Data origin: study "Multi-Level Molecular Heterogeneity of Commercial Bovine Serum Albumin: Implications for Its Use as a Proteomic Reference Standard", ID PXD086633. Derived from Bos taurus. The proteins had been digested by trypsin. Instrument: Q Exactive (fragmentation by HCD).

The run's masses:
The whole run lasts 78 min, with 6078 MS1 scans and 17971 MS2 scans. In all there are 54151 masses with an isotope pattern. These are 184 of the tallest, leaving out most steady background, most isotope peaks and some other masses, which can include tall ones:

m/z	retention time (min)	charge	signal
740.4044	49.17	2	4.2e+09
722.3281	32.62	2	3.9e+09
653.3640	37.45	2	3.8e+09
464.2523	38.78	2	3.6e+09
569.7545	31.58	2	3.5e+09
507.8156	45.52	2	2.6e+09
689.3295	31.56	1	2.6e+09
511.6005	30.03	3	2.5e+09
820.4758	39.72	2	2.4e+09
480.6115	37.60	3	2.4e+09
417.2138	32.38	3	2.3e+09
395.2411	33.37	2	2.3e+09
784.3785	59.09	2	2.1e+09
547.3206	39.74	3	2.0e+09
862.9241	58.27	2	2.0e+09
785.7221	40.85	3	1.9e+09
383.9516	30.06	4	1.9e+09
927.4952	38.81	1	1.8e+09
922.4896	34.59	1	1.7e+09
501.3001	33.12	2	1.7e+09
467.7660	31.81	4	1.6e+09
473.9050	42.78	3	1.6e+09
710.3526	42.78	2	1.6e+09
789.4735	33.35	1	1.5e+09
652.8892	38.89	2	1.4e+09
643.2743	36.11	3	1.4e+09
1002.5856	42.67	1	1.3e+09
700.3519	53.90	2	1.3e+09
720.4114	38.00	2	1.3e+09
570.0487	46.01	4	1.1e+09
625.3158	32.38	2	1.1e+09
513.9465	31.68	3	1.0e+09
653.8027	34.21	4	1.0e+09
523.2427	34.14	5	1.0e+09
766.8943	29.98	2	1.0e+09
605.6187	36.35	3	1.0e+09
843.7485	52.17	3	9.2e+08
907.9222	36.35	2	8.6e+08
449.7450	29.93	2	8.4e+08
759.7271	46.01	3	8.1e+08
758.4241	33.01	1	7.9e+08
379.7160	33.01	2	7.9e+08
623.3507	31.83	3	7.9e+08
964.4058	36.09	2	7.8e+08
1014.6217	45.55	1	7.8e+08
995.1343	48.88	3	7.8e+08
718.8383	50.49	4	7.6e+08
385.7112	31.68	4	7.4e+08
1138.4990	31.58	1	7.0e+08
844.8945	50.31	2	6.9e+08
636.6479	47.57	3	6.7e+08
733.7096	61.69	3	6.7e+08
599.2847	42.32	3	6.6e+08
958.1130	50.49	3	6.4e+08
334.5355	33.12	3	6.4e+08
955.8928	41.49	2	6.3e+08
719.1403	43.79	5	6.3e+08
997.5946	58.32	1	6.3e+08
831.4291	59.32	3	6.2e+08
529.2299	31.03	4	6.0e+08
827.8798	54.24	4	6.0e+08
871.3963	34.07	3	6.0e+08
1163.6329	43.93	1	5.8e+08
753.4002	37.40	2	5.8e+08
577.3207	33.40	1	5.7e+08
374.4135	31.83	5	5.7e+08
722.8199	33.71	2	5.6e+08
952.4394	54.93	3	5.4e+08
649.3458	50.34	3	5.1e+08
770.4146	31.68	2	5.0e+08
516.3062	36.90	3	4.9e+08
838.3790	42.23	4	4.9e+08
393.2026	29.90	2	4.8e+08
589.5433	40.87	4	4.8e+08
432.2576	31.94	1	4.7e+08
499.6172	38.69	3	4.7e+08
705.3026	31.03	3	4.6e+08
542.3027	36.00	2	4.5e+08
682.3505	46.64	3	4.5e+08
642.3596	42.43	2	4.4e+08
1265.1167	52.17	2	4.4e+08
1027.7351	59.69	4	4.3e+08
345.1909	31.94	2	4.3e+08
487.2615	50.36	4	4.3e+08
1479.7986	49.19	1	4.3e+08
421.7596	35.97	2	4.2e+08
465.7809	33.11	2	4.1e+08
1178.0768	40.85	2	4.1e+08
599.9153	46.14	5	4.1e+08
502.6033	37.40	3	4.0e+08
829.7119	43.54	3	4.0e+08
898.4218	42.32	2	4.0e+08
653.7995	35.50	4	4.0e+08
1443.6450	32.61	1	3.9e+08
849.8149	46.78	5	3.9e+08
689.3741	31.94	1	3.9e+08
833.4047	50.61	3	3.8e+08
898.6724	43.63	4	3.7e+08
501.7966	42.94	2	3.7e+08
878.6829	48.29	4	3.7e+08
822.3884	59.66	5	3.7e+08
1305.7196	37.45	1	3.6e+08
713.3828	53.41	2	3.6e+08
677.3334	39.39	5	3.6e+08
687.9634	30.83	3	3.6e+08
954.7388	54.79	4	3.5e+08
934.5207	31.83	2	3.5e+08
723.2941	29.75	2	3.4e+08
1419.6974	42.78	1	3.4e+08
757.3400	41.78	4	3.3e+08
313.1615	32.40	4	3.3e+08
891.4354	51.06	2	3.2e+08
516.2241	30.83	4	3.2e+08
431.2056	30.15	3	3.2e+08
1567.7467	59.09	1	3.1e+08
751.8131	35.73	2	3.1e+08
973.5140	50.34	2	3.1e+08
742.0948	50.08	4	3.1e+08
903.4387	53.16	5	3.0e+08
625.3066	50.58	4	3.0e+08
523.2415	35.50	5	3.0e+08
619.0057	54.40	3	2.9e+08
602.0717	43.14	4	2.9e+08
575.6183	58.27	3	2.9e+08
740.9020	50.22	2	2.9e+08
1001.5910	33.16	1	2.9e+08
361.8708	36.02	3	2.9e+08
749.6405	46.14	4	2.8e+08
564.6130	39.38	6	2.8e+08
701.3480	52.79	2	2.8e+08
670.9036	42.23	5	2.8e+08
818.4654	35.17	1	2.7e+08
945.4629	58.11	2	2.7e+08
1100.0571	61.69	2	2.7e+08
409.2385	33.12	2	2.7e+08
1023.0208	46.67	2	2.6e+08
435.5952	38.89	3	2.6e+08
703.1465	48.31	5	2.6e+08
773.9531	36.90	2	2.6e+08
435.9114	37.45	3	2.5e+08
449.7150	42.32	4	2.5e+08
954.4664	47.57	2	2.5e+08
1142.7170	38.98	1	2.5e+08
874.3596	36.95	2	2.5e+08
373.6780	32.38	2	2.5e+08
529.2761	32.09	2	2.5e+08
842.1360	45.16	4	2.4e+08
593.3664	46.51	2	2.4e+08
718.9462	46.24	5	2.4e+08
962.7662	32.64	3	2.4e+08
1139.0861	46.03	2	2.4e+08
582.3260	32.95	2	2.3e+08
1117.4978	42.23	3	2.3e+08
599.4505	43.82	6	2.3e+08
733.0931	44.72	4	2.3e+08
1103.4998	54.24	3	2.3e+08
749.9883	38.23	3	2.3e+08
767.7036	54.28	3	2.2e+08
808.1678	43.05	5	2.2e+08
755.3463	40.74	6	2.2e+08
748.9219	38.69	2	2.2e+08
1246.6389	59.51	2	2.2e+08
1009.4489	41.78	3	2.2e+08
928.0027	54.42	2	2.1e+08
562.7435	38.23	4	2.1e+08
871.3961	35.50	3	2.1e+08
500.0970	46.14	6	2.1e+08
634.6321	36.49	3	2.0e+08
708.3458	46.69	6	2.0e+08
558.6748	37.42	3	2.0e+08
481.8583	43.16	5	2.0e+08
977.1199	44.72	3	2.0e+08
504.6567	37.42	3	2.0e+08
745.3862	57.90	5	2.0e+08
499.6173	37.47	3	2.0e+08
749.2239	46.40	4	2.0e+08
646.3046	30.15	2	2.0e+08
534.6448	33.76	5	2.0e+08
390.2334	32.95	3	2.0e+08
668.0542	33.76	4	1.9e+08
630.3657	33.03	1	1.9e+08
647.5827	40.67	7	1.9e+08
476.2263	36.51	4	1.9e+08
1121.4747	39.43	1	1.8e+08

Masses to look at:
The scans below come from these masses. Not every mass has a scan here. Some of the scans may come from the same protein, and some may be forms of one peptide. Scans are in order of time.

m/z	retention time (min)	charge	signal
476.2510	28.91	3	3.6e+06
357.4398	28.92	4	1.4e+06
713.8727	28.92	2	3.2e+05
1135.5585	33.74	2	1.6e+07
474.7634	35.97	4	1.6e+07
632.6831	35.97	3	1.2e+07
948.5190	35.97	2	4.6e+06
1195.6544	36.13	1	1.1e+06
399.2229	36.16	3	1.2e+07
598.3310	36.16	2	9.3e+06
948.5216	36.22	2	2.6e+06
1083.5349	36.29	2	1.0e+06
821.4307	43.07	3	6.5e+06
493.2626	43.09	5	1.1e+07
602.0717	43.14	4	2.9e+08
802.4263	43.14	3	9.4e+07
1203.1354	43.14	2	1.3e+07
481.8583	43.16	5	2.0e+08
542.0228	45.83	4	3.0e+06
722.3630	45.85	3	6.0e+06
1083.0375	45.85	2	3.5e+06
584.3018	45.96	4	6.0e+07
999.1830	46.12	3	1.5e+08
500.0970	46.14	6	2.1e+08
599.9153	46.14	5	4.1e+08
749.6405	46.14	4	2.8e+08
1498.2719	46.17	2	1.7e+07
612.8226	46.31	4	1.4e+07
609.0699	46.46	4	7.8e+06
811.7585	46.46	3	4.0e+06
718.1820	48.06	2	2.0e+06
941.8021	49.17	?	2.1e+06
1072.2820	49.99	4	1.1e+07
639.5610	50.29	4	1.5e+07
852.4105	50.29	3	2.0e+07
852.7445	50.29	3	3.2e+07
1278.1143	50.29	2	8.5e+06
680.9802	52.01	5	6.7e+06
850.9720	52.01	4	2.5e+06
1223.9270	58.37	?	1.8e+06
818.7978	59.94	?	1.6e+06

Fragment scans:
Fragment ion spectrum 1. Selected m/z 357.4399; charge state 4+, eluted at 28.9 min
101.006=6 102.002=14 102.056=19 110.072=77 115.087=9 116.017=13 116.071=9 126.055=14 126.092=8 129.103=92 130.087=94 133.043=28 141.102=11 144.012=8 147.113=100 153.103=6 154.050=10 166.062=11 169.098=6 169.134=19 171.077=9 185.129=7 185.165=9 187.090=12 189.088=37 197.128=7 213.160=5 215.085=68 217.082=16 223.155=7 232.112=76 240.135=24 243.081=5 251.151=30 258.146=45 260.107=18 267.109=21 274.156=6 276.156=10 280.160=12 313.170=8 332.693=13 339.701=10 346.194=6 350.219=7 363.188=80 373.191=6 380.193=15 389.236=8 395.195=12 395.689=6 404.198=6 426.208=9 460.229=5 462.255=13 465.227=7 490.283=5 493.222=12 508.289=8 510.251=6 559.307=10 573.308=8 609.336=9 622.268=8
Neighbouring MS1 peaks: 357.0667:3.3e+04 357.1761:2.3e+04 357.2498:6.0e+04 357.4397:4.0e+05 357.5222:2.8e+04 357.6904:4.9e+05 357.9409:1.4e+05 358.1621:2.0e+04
Identified fragments: y(1) +K 147.113, y(2) +E 276.156, y(3) +S 363.188, y(4) +V 462.255, y(5) +P 559.307, y(5)++ 280.160, b(2) +C(+57.02)V 260.107, b(3) +L 373.191, b(4) +H 510.251, y(1)-H2O 129.103, y(1)-NH3 130.087, y(2)-H2O 258.146, b(7)-NH3++ 426.208, a(1) 133.043, a(2) 232.112, int(PV-CO) 169.134, int(VL-CO) 185.165, int(SE-CO) 189.088, int(PV) 197.128, int(VL) 213.160, int(SE) 217.082, int(LH-CO) 223.155, int(LH) 251.151, int(HE) 267.109, int(VLH) 350.219, int(LHE) 380.193, int(LHEK) 508.289, immonium E 102.056, immonium H 110.072
Assignment: C(+57.02)VLHEKTPVSEK [near certain, 99%]

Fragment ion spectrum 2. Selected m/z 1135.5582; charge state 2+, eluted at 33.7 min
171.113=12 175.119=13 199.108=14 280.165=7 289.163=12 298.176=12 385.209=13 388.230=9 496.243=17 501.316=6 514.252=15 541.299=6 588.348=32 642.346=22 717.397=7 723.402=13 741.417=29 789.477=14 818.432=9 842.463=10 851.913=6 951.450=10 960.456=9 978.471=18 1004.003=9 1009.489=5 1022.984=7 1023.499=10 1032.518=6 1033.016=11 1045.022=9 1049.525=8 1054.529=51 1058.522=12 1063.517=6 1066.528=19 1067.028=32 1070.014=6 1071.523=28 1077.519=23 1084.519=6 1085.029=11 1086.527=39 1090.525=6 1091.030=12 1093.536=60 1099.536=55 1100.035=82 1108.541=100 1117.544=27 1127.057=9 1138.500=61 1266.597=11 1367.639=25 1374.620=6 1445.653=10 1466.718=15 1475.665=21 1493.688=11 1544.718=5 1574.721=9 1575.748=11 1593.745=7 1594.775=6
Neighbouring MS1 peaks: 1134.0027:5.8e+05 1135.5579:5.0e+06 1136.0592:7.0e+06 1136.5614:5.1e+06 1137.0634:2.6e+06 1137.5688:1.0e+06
Identified fragments: y(1) +R 175.119, y(2) +N 289.163, y(3) +V 388.230, y(4) +L 501.316, y(5) +S 588.348, y(6) +E 717.397, y(7) +T 818.432, y(8) +C(+57.02) 978.471, y(9) +C(+57.02) 1138.500, y(17)++ 1085.029, b(2) +TP 199.108, b(3) +V 298.176, b(4) +S 385.209, b(5) +E 514.252, b(6) +K 642.346, b(7) +V 741.417, b(8) +T 842.463, y(8)-H2O 960.456, b(3)-H2O 280.165, b(5)-H2O 496.243, b(7)-H2O 723.402, a(2) 171.113, int(PVSEK) 541.299
Assignment: TPVSEKVTK(+162.05)C(+57.02)C(+57.02)TESLVNR [toss-up, 50%]; else TPVSEK(+162.05)VTKC(+57.02)C(+57.02)TESLVNR [long shot, 35%]; else something unlisted [long shot, 15%]

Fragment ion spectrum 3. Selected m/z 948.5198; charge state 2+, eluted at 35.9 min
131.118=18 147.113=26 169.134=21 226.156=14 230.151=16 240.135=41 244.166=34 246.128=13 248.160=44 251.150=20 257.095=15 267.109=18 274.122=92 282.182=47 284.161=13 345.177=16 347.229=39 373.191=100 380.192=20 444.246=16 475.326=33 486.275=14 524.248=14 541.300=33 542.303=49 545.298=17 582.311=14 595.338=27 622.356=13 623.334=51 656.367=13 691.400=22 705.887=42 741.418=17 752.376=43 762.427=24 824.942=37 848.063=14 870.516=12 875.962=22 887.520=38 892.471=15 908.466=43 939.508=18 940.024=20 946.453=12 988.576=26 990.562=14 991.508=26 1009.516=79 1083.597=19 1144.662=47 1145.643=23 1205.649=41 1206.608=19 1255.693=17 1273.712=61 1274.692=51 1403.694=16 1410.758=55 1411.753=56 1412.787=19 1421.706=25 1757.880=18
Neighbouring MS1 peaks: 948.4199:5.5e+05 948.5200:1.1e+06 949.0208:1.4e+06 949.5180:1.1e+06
Identified fragments: y(1) +K 147.113, y(2) +T 248.160, y(3) +V 347.229, y(4) +K 475.326, y(6) +SE 691.400, y(8) +PV 887.520, y(9) +T 988.576, y(10) +K(+27.99) 1144.662, y(11) +E 1273.712, y(12) +H 1410.758, y(12)++ 705.887, y(13)++ +L 762.427, b(2) +LC(+57.02) 274.122, b(3) +V 373.191, b(4) +L 486.275, b(5) +H 623.334, b(6) +E 752.376, b(7) +K(+27.99) 908.466, b(8) +T 1009.516, b(10) +PV 1205.649, b(12) +SE 1421.706, b(14)++ +KV 824.942, y(2)-H2O 230.151, y(11)-H2O 1255.693, b(8)-H2O 991.508, b(12)-H2O 1403.694, a(2) 246.128, a(5) 595.338, prec-H2O++ 939.508, int(LH) 251.150, int(HE) 267.109, int(PVS) 284.161, int(SEK) 345.177, int(LHE) 380.192, int(VSEK) 444.246, int(HEK(+27.99)T) 524.248, int(PVSEK) 541.300, y(12) isotope 1411.753
Assignment: LC(+57.02)VLHEK(+27.99)TPVSEKVTK [very likely, 90%]

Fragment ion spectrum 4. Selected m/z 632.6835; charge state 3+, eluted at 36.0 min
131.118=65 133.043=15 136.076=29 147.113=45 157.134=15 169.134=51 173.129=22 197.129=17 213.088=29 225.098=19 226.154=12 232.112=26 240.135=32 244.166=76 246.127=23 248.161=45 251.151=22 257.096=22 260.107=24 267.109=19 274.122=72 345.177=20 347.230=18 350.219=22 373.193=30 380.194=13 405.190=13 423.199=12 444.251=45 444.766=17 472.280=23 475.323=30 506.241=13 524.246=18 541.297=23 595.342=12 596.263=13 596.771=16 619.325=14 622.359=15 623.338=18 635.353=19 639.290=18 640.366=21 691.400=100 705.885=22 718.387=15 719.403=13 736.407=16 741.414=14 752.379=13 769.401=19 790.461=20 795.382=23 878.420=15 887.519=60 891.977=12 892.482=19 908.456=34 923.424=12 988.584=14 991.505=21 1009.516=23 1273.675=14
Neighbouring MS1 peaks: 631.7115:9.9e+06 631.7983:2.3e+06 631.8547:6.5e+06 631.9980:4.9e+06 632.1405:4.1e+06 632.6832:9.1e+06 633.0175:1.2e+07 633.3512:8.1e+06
The same neutral mass as scan 3, in a different charge state and at about the same time. Shared peaks include that scan's y(1), y(2), y(3), y(4), y(6), y(8), y(9) and y(12)++.
Identified fragments: y(1) +K 147.113, y(2) +T 248.161, y(3) +V 347.230, y(4) +K 475.323, y(6) +SE 691.400, y(7) +V 790.461, y(8) +P 887.519, y(9) +T 988.584, y(12)++ +HEK(+27.99) 705.885, y(15)++ +C(+57.02)VL 891.977, b(2) +LC(+57.02) 274.122, b(3) +V 373.193, b(5) +LH 623.338, b(6) +E 752.379, b(7) +K(+27.99) 908.456, b(8) +T 1009.516, b(8)-H2O 991.505, a(2) 246.127, a(5) 595.342, int(SEK) 345.177, int(VLH) 350.219, int(LHE) 380.194, int(HEK(+27.99)-H2O) 405.190, int(HEK(+27.99)) 423.199, int(HEK(+27.99)T) 524.246, int(PVSEK) 541.297, int(PVSEKV) 640.366, immonium C(cam) 133.043, y(15)++ isotope 892.482
Assignment: LC(+57.02)VLHEK(+27.99)TPVSEKVTK [very likely, 90%]

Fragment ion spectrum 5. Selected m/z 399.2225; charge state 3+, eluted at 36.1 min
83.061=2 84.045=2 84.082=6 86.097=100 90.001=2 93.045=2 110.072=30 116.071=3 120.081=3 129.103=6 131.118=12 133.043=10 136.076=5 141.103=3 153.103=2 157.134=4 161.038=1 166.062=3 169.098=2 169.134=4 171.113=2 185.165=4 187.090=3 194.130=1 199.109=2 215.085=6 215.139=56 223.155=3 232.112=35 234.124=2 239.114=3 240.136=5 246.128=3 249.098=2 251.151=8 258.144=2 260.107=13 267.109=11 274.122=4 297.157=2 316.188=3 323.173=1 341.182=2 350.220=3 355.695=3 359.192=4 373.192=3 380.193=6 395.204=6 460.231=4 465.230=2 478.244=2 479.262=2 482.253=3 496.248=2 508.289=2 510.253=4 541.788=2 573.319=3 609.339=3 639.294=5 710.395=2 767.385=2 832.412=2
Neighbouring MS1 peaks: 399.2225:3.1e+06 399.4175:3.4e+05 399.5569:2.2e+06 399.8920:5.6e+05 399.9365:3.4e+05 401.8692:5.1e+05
Compared with scan 3, the neutral mass is about 700.38 Da lighter. Recurring here: scan 3's b(2) and b(3). Moved by the same mass, divided by the ion's charge: that scan's y(11) to 573.319 (y(5) here), y(12) to 710.395 (y(6) here), y(12)++ to 355.695 (y(6)++ here).
Identified fragments: y(2) +PV 215.139, y(3) +T 316.188, y(5) +EK 573.319, y(6) +H 710.395, y(6)++ 355.695, y(9)++ +C(+57.02)VL 541.788, b(2) +LC(+57.02) 274.122, b(3) +V 373.192, b(8)-H2O++ 482.253, a(2) 246.128, int(TP-CO) 171.113, int(TP) 199.109, int(LH-CO) 223.155, int(C(+57.02)V-CO) 232.112, int(HE-CO) 239.114, int(EK-H2O) 240.136, int(HE-H2O) 249.098, int(LH) 251.151, int(EK) 258.144, int(C(+57.02)V) 260.107, int(HE) 267.109, int(EKT-H2O) 341.182, int(VLH) 350.220, int(EKT) 359.192, int(LHE) 380.193, int(HEK) 395.204, int(VLHE) 479.262, int(HEKT) 496.248, int(LHEK) 508.289, int(C(+57.02)VLH) 510.253, immonium E-H2O 84.045, immonium K-NH3 84.082, immonium L/I 86.097, immonium H 110.072, immonium C(cam) 133.043
Assignment: LC(+57.02)VLHEKTPV [near certain, 99%]

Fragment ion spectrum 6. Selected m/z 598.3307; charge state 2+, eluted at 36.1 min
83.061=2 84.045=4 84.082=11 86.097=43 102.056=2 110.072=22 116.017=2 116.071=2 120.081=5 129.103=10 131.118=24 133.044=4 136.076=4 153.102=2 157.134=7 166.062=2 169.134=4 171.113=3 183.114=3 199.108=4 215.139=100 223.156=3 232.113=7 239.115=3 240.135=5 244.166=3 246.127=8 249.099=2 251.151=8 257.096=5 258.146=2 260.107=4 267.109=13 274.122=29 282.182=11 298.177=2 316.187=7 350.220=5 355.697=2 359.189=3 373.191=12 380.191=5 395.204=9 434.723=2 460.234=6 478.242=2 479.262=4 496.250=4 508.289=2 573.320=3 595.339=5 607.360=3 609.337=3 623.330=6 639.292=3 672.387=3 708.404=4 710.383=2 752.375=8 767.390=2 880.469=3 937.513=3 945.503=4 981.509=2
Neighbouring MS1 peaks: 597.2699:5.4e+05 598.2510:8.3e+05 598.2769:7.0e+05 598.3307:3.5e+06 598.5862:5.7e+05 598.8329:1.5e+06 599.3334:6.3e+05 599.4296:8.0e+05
The same neutral mass as scan 5, at another charge and at about the same time. Recurring here: that scan's b(2), b(3), y(2), y(3), y(5), y(6) and y(6)++.
Identified fragments: y(2) +PV 215.139, y(3) +T 316.187, y(5) +EK 573.320, y(6) +H 710.383, y(6)++ 355.697, b(2) +LC(+57.02) 274.122, b(3) +V 373.191, b(5) +LH 623.330, b(6) +E 752.375, b(7) +K 880.469, b(8) +T 981.509, y(3)-H2O 298.177, a(2) 246.127, a(5) 595.339, int(TP-CO) 171.113, int(TP) 199.108, int(LH-CO) 223.156, int(C(+57.02)V-CO) 232.113, int(HE-CO) 239.115, int(EK-H2O) 240.135, int(HE-H2O) 249.099, int(LH) 251.151, int(EK) 258.146, int(C(+57.02)V) 260.107, int(HE) 267.109, int(VLH) 350.220, int(LHE) 380.191, int(HEK) 395.204, int(VLHE) 479.262, int(HEKT) 496.250, int(LHEK) 508.289, immonium E-H2O 84.045, immonium K-NH3 84.082, immonium L/I 86.097, immonium E 102.056, immonium H 110.072, immonium C(cam) 133.044
Assignment: LC(+57.02)VLHEKTPV [near certain, 99%]

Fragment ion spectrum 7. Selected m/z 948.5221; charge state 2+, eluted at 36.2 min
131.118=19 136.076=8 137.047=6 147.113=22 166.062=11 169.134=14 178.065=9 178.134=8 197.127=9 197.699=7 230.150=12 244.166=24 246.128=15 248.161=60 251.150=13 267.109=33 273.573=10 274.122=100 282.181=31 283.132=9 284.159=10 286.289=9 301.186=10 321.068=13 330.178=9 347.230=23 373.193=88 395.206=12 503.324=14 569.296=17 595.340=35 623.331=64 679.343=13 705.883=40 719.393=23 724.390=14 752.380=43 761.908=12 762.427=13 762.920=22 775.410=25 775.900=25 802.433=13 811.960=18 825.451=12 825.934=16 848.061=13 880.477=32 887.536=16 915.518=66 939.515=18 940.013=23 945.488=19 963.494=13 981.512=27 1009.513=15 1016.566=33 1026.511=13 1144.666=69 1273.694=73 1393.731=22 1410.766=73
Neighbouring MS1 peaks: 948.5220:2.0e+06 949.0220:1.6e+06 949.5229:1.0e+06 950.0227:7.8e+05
The same neutral mass as scan 4, in a different charge state and at about the same time. A modification may sit on another residue here, which would move the fragments between the two sites. Recurring here: scan 4's b(2), b(3), b(5), b(6), y(1), y(2), y(3) and y(12)++.
Identified fragments: y(1) +K 147.113, y(2) +T 248.161, y(3) +V 347.230, y(4) +K(+27.99) 503.324, y(6) +SE 719.393, y(8) +PV 915.518, y(9) +T 1016.566, y(10) +K 1144.666, y(11) +E 1273.694, y(12) +H 1410.766, y(12)++ 705.883, y(13)++ +L 762.427, y(14)++ +V 811.960, b(2) +LC(+57.02) 274.122, b(3) +V 373.193, b(5) +LH 623.331, b(6) +E 752.380, b(7) +K 880.477, b(8) +T 981.512, b(12) 1393.731, b(13)++ +K(+27.99) 775.410, y(2)-H2O 230.150, b(8)-H2O 963.494, a(2) 246.128, a(5) 595.340, prec-H2O++ 939.515, prec-NH3++ 940.013, int(PV-CO) 169.134, int(PV) 197.127, int(LH) 251.150, int(HE) 267.109, int(PVS) 284.159, int(HEK) 395.206, int(PVSEK(+27.99)) 569.296
Assignment: LC(+57.02)VLHEKTPVSEK(+27.99)VTK [very likely, 90%]

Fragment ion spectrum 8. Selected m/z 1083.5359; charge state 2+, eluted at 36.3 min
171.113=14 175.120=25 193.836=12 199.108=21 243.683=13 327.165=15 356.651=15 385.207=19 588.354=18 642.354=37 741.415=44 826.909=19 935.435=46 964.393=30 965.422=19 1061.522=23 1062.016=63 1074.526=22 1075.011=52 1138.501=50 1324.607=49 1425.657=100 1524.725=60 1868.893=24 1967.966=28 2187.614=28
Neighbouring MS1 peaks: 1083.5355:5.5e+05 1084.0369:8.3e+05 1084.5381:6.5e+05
Identified fragments: y(1) +R 175.120, y(5) 588.354, y(9) 1138.501, y(10) +K(+58.01) 1324.607, y(11) +T 1425.657, y(12) +V 1524.725, y(13)++ +K 826.909, y(15) +SE 1868.893, y(16) +V 1967.966, b(2) +TP 199.108, b(4) +VS 385.207, b(6) +EK 642.354, b(7) +V 741.415, a(2) 171.113, prec-H2O++ 1074.526, prec-NH3++ 1075.011
Assignment: TPVSEKVTK(+58.01)C(+57.02)C(+57.02)TESLVNR [likely, 75%]; else something unlisted [long shot, 25%]

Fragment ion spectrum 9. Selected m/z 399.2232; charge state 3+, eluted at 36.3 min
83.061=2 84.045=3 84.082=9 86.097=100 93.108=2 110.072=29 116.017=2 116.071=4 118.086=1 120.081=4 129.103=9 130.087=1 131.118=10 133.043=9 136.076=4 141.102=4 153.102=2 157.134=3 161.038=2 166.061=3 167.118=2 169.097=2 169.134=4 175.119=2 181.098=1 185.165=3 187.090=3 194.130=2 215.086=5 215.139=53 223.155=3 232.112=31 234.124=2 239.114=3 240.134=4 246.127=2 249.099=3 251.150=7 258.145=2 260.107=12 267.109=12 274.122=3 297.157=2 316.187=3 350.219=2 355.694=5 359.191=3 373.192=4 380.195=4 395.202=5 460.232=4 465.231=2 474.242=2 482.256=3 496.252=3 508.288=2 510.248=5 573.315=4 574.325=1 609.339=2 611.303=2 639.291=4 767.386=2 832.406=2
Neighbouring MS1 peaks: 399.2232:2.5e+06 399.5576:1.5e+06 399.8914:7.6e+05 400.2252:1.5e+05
The same neutral mass as scan 6, in a different charge state and at about the same time. Shared peaks include scan 6's b(2), b(3), y(2), y(3), y(5) and y(6)++.
Identified fragments: y(1) +V 118.086, y(2) +P 215.139, y(3) +T 316.187, y(5) +EK 573.315, y(6)++ +H 355.694, b(2) +LC(+57.02) 274.122, b(3) +V 373.192, b(8)-H2O++ 482.256, a(2) 246.127, int(LH-CO) 223.155, int(C(+57.02)V-CO) 232.112, int(HE-CO) 239.114, int(EK-H2O) 240.134, int(HE-H2O) 249.099, int(LH) 251.150, int(EK) 258.145, int(C(+57.02)V) 260.107, int(HE) 267.109, int(VLH) 350.219, int(EKT) 359.191, int(LHE) 380.195, int(HEK) 395.202, int(HEKT) 496.252, int(LHEK) 508.288, int(C(+57.02)VLH) 510.248, immonium E-H2O 84.045, immonium K-NH3 84.082, immonium L/I 86.097, immonium H 110.072, immonium C(cam) 133.043
Assignment: LC(+57.02)VLHEKTPV [near certain, 99%]

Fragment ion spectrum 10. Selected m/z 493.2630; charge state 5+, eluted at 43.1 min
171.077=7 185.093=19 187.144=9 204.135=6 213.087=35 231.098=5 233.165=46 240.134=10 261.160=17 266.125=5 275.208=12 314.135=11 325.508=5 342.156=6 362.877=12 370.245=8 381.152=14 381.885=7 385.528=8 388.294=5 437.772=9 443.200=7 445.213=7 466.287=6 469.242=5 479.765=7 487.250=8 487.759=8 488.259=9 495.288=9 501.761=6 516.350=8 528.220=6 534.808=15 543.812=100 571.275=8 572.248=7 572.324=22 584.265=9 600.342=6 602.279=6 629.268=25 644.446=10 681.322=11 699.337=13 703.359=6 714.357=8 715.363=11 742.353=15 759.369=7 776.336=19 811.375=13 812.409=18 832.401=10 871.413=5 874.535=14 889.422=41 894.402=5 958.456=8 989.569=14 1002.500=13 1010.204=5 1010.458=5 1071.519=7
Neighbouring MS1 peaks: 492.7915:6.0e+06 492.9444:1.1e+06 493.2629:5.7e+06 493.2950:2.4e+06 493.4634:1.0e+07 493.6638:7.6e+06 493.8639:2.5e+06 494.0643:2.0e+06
Identified fragments: y(2) +KK 275.208, y(3) +I 388.294, y(4) +Q 516.350, y(5) +K 644.446, y(7) +TE 874.535, y(7)++ 437.772, y(8) +D 989.569, y(8)++ 495.288, y(9)++ +P 543.812, y(9)+++ 362.877, b(2) +LF 261.160, b(5) +TFH(+57.02) 703.359, b(7) +AD 889.422, b(7)++ 445.213, b(8) +I 1002.500, b(8)++ 501.761, y(9)-H2O++ 534.808, b(7)-H2O 871.413, a(2) 233.165, int(PD-CO) 185.093, int(PD) 213.087, int(TE) 231.098, int(H(+57.02)A) 266.125, int(PDT) 314.135, int(FH(+57.02)) 342.156, int(KQI) 370.245, int(H(+57.02)AD) 381.152, int(TEKQ) 487.250, int(FH(+57.02)AD) 528.220, int(PDTEK) 571.275, int(PDTEKQ) 699.337
Assignment: LFTFH(+57.02)ADIC(+57.02)TLPDTEKQIKK [likely, 65%]; else something unlisted [long shot, 35%]

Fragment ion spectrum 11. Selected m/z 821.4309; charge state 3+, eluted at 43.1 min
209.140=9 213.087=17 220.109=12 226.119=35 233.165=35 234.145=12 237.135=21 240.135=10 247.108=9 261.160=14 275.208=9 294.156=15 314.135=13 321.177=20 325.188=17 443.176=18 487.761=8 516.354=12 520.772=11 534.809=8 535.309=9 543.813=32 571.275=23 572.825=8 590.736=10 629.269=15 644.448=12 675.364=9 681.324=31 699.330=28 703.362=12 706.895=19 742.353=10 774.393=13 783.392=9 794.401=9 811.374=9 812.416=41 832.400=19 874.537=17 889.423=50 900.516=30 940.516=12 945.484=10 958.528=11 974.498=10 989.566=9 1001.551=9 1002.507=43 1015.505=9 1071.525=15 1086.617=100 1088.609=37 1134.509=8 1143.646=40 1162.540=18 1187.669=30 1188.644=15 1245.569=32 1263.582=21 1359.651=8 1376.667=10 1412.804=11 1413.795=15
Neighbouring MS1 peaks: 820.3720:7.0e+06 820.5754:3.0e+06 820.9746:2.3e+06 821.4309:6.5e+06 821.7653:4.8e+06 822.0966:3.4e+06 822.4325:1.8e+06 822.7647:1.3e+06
Identified fragments: y(2) +KK 275.208, y(4) +QI 516.354, y(5) +K 644.448, y(7) +TE 874.537, y(8) +D 989.566, y(9) +P 1086.617, y(9)++ 543.813, b(2) +LF 261.160, b(5) +TFH(+57.02) 703.362, b(6) +A 774.393, b(7) +D 889.423, b(8) +I 1002.507, b(9) +C(+57.02) 1162.540, b(10) +T 1263.582, b(11) +L 1376.667, y(9)-H2O++ 534.809, b(10)-H2O 1245.569, a(2) 233.165, a(5) 675.364, int(PDT) 314.135, int(PDTE) 443.176, int(PDTEK) 571.275, int(PDTEKQ) 699.330, y(9)-H2O++ isotope 535.309
Assignment: LFTFH(+57.02)ADIC(+57.02)TLPDTEKQIKK [likely, 70%]; else something unlisted [long shot, 30%]

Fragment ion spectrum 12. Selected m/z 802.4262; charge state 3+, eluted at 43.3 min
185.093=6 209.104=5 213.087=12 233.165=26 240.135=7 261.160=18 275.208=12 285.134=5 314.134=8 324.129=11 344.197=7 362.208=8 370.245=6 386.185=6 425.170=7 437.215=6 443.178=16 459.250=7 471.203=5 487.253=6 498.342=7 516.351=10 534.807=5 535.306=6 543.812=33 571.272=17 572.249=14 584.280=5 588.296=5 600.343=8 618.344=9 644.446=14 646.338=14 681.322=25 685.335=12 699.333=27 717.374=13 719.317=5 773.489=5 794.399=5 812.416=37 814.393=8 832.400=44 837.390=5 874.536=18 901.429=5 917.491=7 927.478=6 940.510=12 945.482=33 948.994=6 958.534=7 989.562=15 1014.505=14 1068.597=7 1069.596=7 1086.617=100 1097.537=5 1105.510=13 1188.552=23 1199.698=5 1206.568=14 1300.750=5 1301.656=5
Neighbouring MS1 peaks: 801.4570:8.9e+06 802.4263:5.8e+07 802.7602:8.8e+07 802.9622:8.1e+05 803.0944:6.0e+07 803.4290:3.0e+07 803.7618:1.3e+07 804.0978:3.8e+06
Identified fragments: y(2) +KK 275.208, y(4) +QI 516.351, y(5) +K 644.446, y(6) +E 773.489, y(7) +T 874.536, y(8) +D 989.562, y(9) +P 1086.617, y(9)++ 543.812, y(10) +L 1199.698, y(11) +T 1300.750, y(16)++ 948.994, b(2) +LF 261.160, b(3) +T 362.208, b(5) +FH 646.338, b(6) +A 717.374, b(7) +D 832.400, b(8) +I 945.482, b(9) +C(+57.02) 1105.510, b(10) +T 1206.568, y(4)-H2O 498.342, y(9)-H2O 1068.597, y(9)-NH3 1069.596, y(9)-H2O++ 534.807, b(3)-H2O 344.197, b(7)-H2O 814.393, b(8)-H2O 927.478, b(10)-H2O 1188.552, a(2) 233.165, a(5) 618.344, a(8) 917.491, int(PD-CO) 185.093, int(HA) 209.104, int(PD) 213.087, int(FH) 285.134, int(PDT) 314.134, int(HAD) 324.129, int(KQI) 370.245, int(TFH) 386.185, int(HADI) 437.215, int(PDTE) 443.178, int(TEKQ) 487.253, int(PDTEK) 571.272, int(PDTEKQ) 699.333, y(9)-H2O++ isotope 535.306
Assignment: LFTFHADIC(+57.02)TLPDTEKQIKK [near certain, 99%]

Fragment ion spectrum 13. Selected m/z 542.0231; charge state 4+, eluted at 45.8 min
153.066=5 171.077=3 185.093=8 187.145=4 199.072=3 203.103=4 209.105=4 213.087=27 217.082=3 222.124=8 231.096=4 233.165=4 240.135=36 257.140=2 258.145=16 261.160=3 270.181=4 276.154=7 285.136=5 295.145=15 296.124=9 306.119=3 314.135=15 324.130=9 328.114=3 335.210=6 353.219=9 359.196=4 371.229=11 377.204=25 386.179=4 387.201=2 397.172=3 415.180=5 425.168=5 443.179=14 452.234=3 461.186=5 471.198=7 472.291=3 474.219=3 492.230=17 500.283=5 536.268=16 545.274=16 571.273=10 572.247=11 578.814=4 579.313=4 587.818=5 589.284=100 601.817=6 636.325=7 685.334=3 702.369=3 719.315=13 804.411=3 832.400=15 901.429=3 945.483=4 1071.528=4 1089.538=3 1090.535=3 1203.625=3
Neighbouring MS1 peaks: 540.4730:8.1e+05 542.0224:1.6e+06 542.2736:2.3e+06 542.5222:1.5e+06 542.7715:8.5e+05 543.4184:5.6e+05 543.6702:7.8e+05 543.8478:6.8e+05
Identified fragments: y(2) +EK 276.154, y(3) +T 377.204, y(4) +D 492.230, y(5) +P 589.284, y(5)++ 295.145, y(6) +L 702.369, b(2) +EK 258.145, b(3) +L 371.229, b(9) 1089.538, b(9)++ 545.274, b(10)++ +I 601.817, y(3)-H2O 359.196, y(4)-H2O 474.219, y(5)-H2O 571.273, y(6)-NH3 685.334, b(2)-H2O 240.135, b(3)-H2O 353.219, b(4)-H2O 500.283, b(9)-H2O 1071.528, b(9)-H2O++ 536.268, int(PD-CO) 185.093, int(DT-H2O) 199.072, int(TE-CO) 203.103, int(HA) 209.105, int(PD) 213.087, int(DT) 217.082, int(TE) 231.096, int(LF-CO) 233.165, int(FH-CO) 257.140, int(LF) 261.160, int(FH) 285.136, int(PDT-H2O) 296.124, int(PDT) 314.135, int(HAD) 324.130, int(PDTE) 443.179, int(FHAD) 471.198, b(9) isotope 1090.535
Assignment: EKLFTFHADIC(+57.02)TLPDTEK [near certain, 99%]

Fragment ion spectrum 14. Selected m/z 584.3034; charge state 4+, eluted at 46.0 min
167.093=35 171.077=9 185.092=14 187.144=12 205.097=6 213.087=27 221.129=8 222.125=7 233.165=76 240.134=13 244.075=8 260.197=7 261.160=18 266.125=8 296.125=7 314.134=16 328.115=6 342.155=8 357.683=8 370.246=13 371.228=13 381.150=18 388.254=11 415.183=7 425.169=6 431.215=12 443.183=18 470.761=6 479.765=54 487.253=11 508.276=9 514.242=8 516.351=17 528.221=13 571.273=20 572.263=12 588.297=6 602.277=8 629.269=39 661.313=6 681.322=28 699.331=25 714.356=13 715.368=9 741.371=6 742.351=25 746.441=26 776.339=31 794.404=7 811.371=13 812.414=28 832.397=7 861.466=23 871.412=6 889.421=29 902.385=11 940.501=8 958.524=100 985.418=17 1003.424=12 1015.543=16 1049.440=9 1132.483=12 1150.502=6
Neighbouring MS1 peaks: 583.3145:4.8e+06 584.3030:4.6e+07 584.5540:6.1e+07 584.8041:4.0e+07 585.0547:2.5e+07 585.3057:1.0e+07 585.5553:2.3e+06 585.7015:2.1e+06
Identified fragments: y(2) +IK 260.197, y(3) +Q 388.254, y(4) +K 516.351, y(6) +TE 746.441, y(7) +D 861.466, y(8) +P 958.524, y(8)++ 479.765, b(2) +LF 261.160, b(7) 889.421, y(3)-H2O 370.246, y(3)-NH3 371.228, y(8)-H2O 940.501, y(8)-H2O++ 470.761, b(7)-H2O 871.412, a(2) 233.165, int(PDT-H2O) 296.125, int(PDT) 314.134, int(H(+57.02)AD) 381.150, int(TEKQ) 487.253, int(TFH(+57.02)A) 514.242, int(FH(+57.02)AD) 528.221, int(PDTEK) 571.273, int(PDTEKQ) 699.331
Assignment: LFTFH(+57.02)ADIC(+57.02)TLPDTEKQIK [long shot, 30%]; else LFTFHAD(+57.02)IC(+57.02)TLPDTEKQIK [long shot, 5%]; else something unlisted [likely, 65%]

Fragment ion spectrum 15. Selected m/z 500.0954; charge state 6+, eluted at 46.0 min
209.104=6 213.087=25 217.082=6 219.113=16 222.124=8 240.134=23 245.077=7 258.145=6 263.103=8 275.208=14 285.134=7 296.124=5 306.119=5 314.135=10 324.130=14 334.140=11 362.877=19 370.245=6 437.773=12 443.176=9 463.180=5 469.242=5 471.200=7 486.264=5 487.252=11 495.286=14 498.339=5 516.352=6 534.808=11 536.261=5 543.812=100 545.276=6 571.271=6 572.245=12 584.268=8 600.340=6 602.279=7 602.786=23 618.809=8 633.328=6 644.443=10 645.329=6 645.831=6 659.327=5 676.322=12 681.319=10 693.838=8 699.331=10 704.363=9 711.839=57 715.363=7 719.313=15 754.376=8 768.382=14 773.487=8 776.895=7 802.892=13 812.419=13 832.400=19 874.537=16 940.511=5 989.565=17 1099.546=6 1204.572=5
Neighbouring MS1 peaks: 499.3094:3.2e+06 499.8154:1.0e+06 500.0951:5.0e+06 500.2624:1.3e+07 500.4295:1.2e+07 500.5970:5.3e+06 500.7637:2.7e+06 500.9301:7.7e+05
Against scan 12, the neutral mass is about 590.27 Da heavier. The peaks in common include scan 12's y(2), y(4), y(5), y(6), y(7), y(8) and y(9)++.
Identified fragments: y(2) +KK 275.208, y(4) +QI 516.352, y(5) +K 644.443, y(6) +E 773.487, y(7) +T 874.537, y(7)++ 437.773, y(8) +D 989.565, y(8)++ 495.286, y(9)++ +P 543.812, y(9)+++ 362.877, b(2) +AF 219.113, b(3) +D 334.140, b(4) +E 463.180, b(6) +KL 704.363, b(9) +FTF 1099.546, b(10)++ +H 618.809, b(12)++ +AD 711.839, b(13)++ +I 768.382, y(4)-H2O 498.339, y(9)-H2O++ 534.808, int(HA) 209.104, int(PD) 213.087, int(DT) 217.082, int(EK-H2O) 240.134, int(DE) 245.077, int(EK) 258.145, int(FD) 263.103, int(FH) 285.134, int(PDT-H2O) 296.124, int(PDT) 314.135, int(HAD) 324.130, int(KQI) 370.245, int(PDTE) 443.176, int(FHAD) 471.200, int(TEKQ) 487.252, int(PDTEK) 571.271, int(PDTEKQ) 699.331
Assignment: AFDEKLFTFHADIC(+57.02)TLPDTEKQIKK [near certain, 99%]

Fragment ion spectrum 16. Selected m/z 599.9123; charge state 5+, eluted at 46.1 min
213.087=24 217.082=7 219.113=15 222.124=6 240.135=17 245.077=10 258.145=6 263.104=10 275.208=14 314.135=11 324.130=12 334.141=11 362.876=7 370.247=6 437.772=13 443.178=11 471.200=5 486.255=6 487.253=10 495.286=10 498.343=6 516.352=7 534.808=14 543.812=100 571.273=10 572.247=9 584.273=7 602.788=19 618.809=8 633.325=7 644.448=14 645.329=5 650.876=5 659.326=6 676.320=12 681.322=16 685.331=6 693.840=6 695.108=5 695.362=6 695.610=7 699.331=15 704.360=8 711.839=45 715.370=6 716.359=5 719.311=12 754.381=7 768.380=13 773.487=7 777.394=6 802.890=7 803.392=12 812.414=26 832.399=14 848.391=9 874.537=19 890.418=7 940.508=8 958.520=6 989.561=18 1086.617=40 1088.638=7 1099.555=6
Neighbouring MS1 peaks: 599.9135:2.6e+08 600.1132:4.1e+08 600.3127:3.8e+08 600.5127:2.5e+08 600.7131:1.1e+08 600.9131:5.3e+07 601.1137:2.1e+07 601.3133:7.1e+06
The same neutral mass as scan 15, in a different charge state and at about the same time. The peaks in common include scan 15's y(5), y(6), y(7), y(7)++, y(8), y(8)++, y(9)++ and y(9)+++.
Identified fragments: y(2) +KK 275.208, y(4) +QI 516.352, y(5) +K 644.448, y(6) +E 773.487, y(7) +T 874.537, y(7)++ 437.772, y(8) +D 989.561, y(8)++ 495.286, y(9) +P 1086.617, y(9)++ 543.812, y(9)+++ 362.876, y(11)++ +TL 650.876, b(2) +AF 219.113, b(3) +D 334.141, b(6) +EKL 704.360, b(9) +FTF 1099.555, b(10)++ +H 618.809, b(12)++ +AD 711.839, b(13)++ +I 768.380, b(14)++ +C(+57.02) 848.391, y(4)-H2O 498.343, y(9)-H2O++ 534.808, b(11)-H2O++ 645.329, b(15)-NH3++ 890.418, int(PD) 213.087, int(DT) 217.082, int(EK-H2O) 240.135, int(DE) 245.077, int(EK) 258.145, int(FD) 263.104, int(PDT) 314.135, int(HAD) 324.130, int(KQI) 370.247, int(PDTE) 443.178, int(FHAD) 471.200, int(DEKL) 486.255, int(TEKQ) 487.253, int(PDTEK) 571.273, int(PDTEKQ) 699.331
Assignment: AFDEKLFTFHADIC(+57.02)TLPDTEKQIKK [near certain, 99%]

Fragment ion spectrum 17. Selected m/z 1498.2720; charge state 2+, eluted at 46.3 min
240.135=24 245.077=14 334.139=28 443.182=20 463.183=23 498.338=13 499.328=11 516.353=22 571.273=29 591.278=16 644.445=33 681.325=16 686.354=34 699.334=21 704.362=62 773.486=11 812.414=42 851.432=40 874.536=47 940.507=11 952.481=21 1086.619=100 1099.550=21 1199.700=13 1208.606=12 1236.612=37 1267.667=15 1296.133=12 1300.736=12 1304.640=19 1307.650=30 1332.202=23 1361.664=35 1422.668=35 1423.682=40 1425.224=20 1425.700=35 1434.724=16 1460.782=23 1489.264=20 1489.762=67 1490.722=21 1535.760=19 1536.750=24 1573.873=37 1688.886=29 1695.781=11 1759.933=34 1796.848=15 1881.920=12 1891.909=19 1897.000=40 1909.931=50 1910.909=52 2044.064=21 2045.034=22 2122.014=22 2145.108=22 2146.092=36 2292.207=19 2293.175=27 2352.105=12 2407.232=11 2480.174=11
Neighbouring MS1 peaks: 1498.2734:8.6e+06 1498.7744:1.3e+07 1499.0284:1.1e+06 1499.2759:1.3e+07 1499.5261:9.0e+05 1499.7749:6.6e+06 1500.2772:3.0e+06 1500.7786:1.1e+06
Same neutral mass as scan 15, in a different charge state and at about the same time. Shared peaks include that scan's b(3), b(4), b(6), b(9), y(4), y(5), y(6) and y(7).
Identified fragments: y(4) 516.353, y(5) +K 644.445, y(6) +E 773.486, y(7) +T 874.536, y(9) +PD 1086.619, y(10) +L 1199.700, y(11) +T 1300.736, y(12) +C(+57.02) 1460.782, y(13) +I 1573.873, y(14) +D 1688.886, y(15) +A 1759.933, y(16) +H 1897.000, y(17) +F 2044.064, y(18) +T 2145.108, y(19) +F 2292.207, b(3) +AFD 334.139, b(4) +E 463.183, b(5) +K 591.278, b(6) +L 704.362, b(7) +F 851.432, b(8) +T 952.481, b(9) +F 1099.550, b(10) +H 1236.612, b(11) +A 1307.650, b(12) +D 1422.668, b(13) +I 1535.760, b(14) +C(+57.02) 1695.781, b(15) +T 1796.848, b(16) +L 1909.931, b(18) +PD 2122.014, b(20) +TE 2352.105, b(21) +K 2480.174, b(22)++ +Q 1304.640, b(24)++ +IK 1425.224, y(4)-H2O 498.338, y(4)-NH3 499.328, b(6)-H2O 686.354, b(16)-H2O 1891.909, b(22)-NH3++ 1296.133, a(10) 1208.606, a(16) 1881.920, prec-H2O++ 1489.264, prec-NH3++ 1489.762, int(DE) 245.077, int(PDTE) 443.182, int(PDTEK) 571.273, int(PDTEKQ) 699.334, b(12) isotope 1423.682, b(13) isotope 1536.750
Assignment: AFDEKLFTFHADIC(+57.02)TLPDTEKQIKK [near certain, 99%]

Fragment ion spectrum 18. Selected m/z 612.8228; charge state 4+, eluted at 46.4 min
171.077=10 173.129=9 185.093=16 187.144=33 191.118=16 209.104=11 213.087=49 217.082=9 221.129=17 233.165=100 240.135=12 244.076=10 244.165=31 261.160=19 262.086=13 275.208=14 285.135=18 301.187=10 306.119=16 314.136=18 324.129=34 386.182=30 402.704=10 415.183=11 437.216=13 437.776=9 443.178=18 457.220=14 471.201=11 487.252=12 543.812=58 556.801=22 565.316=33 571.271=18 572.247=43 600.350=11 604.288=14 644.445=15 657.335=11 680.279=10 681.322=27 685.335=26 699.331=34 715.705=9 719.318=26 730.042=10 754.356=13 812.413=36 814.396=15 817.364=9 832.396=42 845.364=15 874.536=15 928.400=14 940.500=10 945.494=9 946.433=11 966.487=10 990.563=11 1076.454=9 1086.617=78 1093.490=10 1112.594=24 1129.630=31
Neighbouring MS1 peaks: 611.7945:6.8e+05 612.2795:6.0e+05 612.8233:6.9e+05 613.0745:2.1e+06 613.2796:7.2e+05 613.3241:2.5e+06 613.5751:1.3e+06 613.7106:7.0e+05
Identified fragments: nothing assigned
Assignment: unidentified

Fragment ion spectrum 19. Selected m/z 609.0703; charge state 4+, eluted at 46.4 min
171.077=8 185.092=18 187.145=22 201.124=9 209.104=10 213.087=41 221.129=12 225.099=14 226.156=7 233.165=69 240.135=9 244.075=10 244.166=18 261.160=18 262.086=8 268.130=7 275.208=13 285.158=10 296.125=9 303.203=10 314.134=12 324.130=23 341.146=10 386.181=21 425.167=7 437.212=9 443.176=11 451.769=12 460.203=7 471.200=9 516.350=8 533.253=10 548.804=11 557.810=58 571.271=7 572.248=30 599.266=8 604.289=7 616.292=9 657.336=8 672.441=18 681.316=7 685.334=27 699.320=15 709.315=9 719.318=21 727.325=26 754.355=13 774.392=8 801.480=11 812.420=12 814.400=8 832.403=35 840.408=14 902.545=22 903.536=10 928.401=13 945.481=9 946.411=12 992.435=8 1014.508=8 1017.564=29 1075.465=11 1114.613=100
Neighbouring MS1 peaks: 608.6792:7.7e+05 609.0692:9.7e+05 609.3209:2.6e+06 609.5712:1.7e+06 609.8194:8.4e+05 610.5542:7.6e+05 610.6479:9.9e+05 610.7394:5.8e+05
Compared with scan 12, the neutral mass is about 28.00 Da heavier. Shared peaks include scan 12's b(2), b(7), b(8), y(2) and y(4). Moved by the same mass, divided by the ion's charge: scan 12's y(5) to 672.441, y(6) to 801.480, y(8) to 1017.564, y(9) to 1114.613, y(9)++ to 557.810.
Identified fragments: y(2) +KK 275.208, y(4) +QI 516.350, y(5) +K(+27.99) 672.441, y(6) +E 801.480, y(7)++ +T 451.769, y(8) +D 1017.564, y(9) +P 1114.613, y(9)++ 557.810, b(2) +LF 261.160, b(7) 832.403, b(8) +I 945.481, y(9)-H2O++ 548.804, a(2) 233.165, int(PD-CO) 185.092, int(HA) 209.104, int(PD) 213.087, int(C(+57.02)T-H2O) 244.075, int(C(+57.02)T) 262.086, int(K(+27.99)Q) 285.158, int(PDT-H2O) 296.125, int(PDT) 314.134, int(HAD) 324.130, int(TFH) 386.181, int(HADI) 437.212, int(PDTE) 443.176, int(FHAD) 471.200, int(FTFH) 533.253, int(PDTEK(+27.99)) 599.266, int(PDTEK(+27.99)Q) 727.325
Assignment: LFTFHADIC(+57.02)TLPDTEK(+27.99)QIKK [very likely, 85%]; else something unlisted [long shot, 15%]

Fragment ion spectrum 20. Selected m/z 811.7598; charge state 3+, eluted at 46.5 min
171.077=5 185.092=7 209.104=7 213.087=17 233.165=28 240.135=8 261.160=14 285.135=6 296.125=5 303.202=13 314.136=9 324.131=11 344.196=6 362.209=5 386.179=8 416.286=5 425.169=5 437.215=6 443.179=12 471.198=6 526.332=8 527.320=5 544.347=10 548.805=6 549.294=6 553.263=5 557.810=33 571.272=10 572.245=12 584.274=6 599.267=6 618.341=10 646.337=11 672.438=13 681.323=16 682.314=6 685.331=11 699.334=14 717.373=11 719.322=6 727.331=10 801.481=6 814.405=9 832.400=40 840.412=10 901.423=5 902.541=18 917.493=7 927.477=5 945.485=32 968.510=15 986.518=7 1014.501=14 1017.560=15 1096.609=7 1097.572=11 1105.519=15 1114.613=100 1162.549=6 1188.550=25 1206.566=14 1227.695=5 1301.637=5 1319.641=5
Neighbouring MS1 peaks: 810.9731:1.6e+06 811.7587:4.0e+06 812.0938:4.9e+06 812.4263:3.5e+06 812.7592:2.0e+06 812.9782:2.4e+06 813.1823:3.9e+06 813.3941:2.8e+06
The same neutral mass as scan 19, in a different charge state and at about the same time. A modification may sit on another residue here, which would move the fragments between the two sites. Shared peaks include scan 19's b(2), b(7), b(8), y(5), y(6), y(8), y(9) and y(9)++.
Identified fragments: y(2) +K(+27.99)K 303.202, y(3) +I 416.286, y(4) +Q 544.347, y(5) +K 672.438, y(6) +E 801.481, y(7) +T 902.541, y(8) +D 1017.560, y(9) +P 1114.613, y(9)++ 557.810, y(10) +L 1227.695, b(2) +LF 261.160, b(3) +T 362.209, b(5) +FH 646.337, b(6) +A 717.373, b(7) +D 832.400, b(8) +I 945.485, b(9) +C(+57.02) 1105.519, b(9)++ 553.263, b(10) +T 1206.566, b(11) +L 1319.641, y(4)-NH3 527.320, y(9)-H2O 1096.609, y(9)-H2O++ 548.805, y(9)-NH3++ 549.294, b(3)-H2O 344.196, b(8)-H2O 927.477, b(10)-H2O 1188.550, b(11)-H2O 1301.637, a(2) 233.165, a(5) 618.341, a(8) 917.493, int(PD-CO) 185.092, int(HA) 209.104, int(PD) 213.087, int(FH) 285.135, int(PDT-H2O) 296.125, int(PDT) 314.136, int(HAD) 324.131, int(HADI) 437.215, int(PDTE) 443.179, int(FHAD) 471.198, int(PDTEK) 571.272, int(PDTEKQ) 699.334
Assignment: LFTFHADIC(+57.02)TLPDTEKQIK(+27.99)K [very likely, 90%]

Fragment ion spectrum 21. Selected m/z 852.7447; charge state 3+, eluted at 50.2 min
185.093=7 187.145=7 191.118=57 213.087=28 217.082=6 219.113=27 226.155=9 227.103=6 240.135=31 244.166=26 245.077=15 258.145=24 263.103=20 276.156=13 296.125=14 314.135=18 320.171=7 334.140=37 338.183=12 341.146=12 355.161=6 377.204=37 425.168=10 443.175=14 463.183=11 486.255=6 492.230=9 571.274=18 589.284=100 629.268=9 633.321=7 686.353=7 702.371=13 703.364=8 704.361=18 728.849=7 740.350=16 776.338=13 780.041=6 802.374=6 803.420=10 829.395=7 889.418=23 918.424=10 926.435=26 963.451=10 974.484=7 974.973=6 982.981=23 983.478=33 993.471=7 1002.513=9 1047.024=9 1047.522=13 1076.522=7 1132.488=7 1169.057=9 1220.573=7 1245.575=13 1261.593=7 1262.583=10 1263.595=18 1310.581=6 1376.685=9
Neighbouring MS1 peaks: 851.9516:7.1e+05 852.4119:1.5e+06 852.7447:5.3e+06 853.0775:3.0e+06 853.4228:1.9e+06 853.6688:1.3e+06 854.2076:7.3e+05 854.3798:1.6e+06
Identified fragments: nothing assigned
Assignment: unassigned

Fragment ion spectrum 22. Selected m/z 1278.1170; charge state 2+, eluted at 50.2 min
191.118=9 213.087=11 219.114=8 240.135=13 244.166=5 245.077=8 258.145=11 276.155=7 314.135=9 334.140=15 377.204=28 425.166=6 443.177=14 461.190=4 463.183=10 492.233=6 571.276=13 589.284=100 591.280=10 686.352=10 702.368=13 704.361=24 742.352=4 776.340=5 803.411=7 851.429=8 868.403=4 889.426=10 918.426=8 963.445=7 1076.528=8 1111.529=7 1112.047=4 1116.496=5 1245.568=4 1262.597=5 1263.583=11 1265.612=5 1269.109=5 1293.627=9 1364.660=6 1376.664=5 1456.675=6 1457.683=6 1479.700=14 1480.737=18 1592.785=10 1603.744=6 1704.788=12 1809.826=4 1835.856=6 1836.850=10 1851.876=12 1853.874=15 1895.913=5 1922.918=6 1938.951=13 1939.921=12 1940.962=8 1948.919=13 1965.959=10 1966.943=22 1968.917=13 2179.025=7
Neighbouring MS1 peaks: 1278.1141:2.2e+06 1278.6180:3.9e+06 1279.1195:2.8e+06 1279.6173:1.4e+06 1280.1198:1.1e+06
Against scan 13, the neutral mass is about 390.16 Da heavier. Shared peaks include scan 13's y(2), y(3), y(4), y(5) and y(6). Moved by the same mass: that scan's b(9) to 1479.700 (b(12) here).
Identified fragments: y(2) +EK 276.155, y(3) +T 377.204, y(4) +D 492.233, y(5) +P 589.284, y(6) +L 702.368, y(7) +T 803.411, y(8) +C(+57.02) 963.445, y(9) +I 1076.528, y(11) +AD 1262.597, y(12) +H(+57.02) 1456.675, y(13) +F 1603.744, y(14) +T 1704.788, y(15) +F 1851.876, y(18)++ +EKL 1111.529, b(2) +AF 219.114, b(3) +D 334.140, b(4) +E 463.183, b(5) +K 591.280, b(6) +L 704.361, b(7) +F 851.429, b(10) +TFH(+57.02) 1293.627, b(11) +A 1364.660, b(12) +D 1479.700, b(13) +I 1592.785, b(15) +C(+57.02)T 1853.874, b(16) +L 1966.943, b(18) +PD 2179.025, y(2)-H2O 258.145, y(5)-H2O 571.276, y(11)-NH3 1245.568, b(6)-H2O 686.352, b(14)-NH3++ 868.403, b(15)-H2O 1835.856, b(15)-NH3 1836.850, b(15)-H2O++ 918.426, b(16)-H2O 1948.919, a(2) 191.118, a(16) 1938.951, prec-H2O++ 1269.109, int(PD) 213.087, int(DE) 245.077, int(PDT) 314.135, int(PDTE) 443.177, y(12) isotope 1457.683
Assignment: AFDEKLFTFH(+57.02)ADIC(+57.02)TLPDTEK [very likely, 90%]

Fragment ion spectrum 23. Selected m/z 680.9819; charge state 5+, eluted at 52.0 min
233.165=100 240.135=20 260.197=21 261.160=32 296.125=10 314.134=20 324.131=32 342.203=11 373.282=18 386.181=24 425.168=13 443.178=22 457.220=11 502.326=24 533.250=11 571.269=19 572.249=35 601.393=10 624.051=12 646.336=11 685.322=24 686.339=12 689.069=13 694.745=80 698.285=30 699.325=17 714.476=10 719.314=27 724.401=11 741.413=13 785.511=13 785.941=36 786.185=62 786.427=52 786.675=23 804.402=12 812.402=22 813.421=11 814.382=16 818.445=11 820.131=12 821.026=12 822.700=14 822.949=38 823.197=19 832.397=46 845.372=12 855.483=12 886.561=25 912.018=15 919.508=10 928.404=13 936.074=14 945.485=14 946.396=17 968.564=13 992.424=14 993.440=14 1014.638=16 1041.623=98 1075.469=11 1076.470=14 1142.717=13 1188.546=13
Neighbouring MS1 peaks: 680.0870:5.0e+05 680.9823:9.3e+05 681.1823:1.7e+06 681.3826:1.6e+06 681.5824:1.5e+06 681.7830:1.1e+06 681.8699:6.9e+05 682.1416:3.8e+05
Against scan 12, the neutral mass is about 995.62 Da heavier. Recurring here: that scan's b(2), b(5), b(7) and b(8). Shifted by that mass, divided by the ion's charge: scan 12's y(9)++ to 1041.623 (y(18)++ here).
Identified fragments: y(2) +LK 260.197, y(3) +L 373.282, y(4) +E 502.326, y(5) +V 601.393, y(6) +L 714.476, y(7) +A 785.511, y(8) +T 886.561, y(10) +KQ 1142.717, y(16)+++ 624.051, y(18)++ +PD 1041.623, y(18)+++ 694.745, b(2) +LF 261.160, b(5) +TFH 646.336, b(7) +AD 832.397, b(8) +I 945.485, b(7)-H2O 814.382, b(10)-H2O 1188.546, a(2) 233.165, a(7) 804.402, int(PDT-H2O) 296.125, int(PDT) 314.134, int(HAD) 324.131, int(LVE) 342.203, int(TFH) 386.181, int(PDTE) 443.178, int(TFHA) 457.220, int(FTFH) 533.250, int(PDTEK) 571.269
Assignment: LFTFHADIC(+57.02)TLPDTEKQIKKQTALVELLK [near certain, 99%]

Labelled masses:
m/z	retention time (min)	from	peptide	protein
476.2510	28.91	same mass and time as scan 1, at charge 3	C(+57.02)VLHEKTPVSEK	ALB
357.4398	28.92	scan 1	C(+57.02)VLHEKTPVSEK	ALB
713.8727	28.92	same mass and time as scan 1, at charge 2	C(+57.02)VLHEKTPVSEK	ALB
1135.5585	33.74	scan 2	TPVSEKVTK(+162.05)C(+57.02)C(+57.02)TESLVNR (site uncertain)	ALB
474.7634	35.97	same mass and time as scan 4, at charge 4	LC(+57.02)VLHEK(+27.99)TPVSEKVTK	ALB
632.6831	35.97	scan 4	LC(+57.02)VLHEK(+27.99)TPVSEKVTK	ALB
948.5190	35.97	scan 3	LC(+57.02)VLHEK(+27.99)TPVSEKVTK	ALB
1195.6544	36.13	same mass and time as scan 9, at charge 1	LC(+57.02)VLHEKTPV	ALB
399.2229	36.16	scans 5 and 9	LC(+57.02)VLHEKTPV	ALB
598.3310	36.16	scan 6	LC(+57.02)VLHEKTPV	ALB
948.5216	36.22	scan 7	LC(+57.02)VLHEKTPVSEK(+27.99)VTK	ALB
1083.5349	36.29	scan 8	TPVSEKVTK(+58.01)C(+57.02)C(+57.02)TESLVNR (uncertain)	ALB, if the peptide is right
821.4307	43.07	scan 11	LFTFH(+57.02)ADIC(+57.02)TLPDTEKQIKK (uncertain)	ALB, if the peptide is right
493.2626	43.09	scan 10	LFTFH(+57.02)ADIC(+57.02)TLPDTEKQIKK (uncertain)	ALB, if the peptide is right
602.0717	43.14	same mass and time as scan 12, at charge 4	LFTFHADIC(+57.02)TLPDTEKQIKK	ALB
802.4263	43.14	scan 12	LFTFHADIC(+57.02)TLPDTEKQIKK	ALB
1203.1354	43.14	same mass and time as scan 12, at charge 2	LFTFHADIC(+57.02)TLPDTEKQIKK	ALB
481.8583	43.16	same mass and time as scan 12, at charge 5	LFTFHADIC(+57.02)TLPDTEKQIKK	ALB
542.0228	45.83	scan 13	EKLFTFHADIC(+57.02)TLPDTEK	ALB
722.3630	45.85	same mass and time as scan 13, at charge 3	EKLFTFHADIC(+57.02)TLPDTEK	ALB
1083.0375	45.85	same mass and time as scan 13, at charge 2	EKLFTFHADIC(+57.02)TLPDTEK	ALB
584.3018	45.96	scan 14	LFTFH(+57.02)ADIC(+57.02)TLPDTEKQIK (only a guess)	ALB, if the peptide is right
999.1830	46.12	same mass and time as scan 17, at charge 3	AFDEKLFTFHADIC(+57.02)TLPDTEKQIKK	ALB
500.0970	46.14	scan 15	AFDEKLFTFHADIC(+57.02)TLPDTEKQIKK	ALB
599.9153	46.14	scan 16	AFDEKLFTFHADIC(+57.02)TLPDTEKQIKK	ALB
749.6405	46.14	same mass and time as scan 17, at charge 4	AFDEKLFTFHADIC(+57.02)TLPDTEKQIKK	ALB
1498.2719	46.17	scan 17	AFDEKLFTFHADIC(+57.02)TLPDTEKQIKK	ALB
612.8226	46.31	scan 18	unassigned	-
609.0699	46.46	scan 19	LFTFHADIC(+57.02)TLPDTEK(+27.99)QIKK	ALB
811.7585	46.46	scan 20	LFTFHADIC(+57.02)TLPDTEKQIK(+27.99)K	ALB
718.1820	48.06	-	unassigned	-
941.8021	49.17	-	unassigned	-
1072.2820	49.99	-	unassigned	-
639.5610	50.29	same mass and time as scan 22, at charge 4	AFDEKLFTFH(+57.02)ADIC(+57.02)TLPDTEK	ALB
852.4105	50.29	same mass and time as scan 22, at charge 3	AFDEKLFTFH(+57.02)ADIC(+57.02)TLPDTEK	ALB
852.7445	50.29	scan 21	unassigned	-
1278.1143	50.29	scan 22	AFDEKLFTFH(+57.02)ADIC(+57.02)TLPDTEK	ALB
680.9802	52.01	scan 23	LFTFHADIC(+57.02)TLPDTEKQIKKQTALVELLK	ALB
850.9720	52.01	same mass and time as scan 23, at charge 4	LFTFHADIC(+57.02)TLPDTEKQIKKQTALVELLK	ALB
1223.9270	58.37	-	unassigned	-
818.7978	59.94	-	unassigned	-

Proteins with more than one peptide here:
- Scans 1, 2, 3, 4, 5, 6, 7, 9, 12, 13, 15, 16, 17, 19, 20, 22 and 23: 9 peptides of Albumin (ALB, P02769). These scans cover residues 483-507 and 524-557 of its 607 residues. Scans 8, 10, 11 and 14 may belong here too.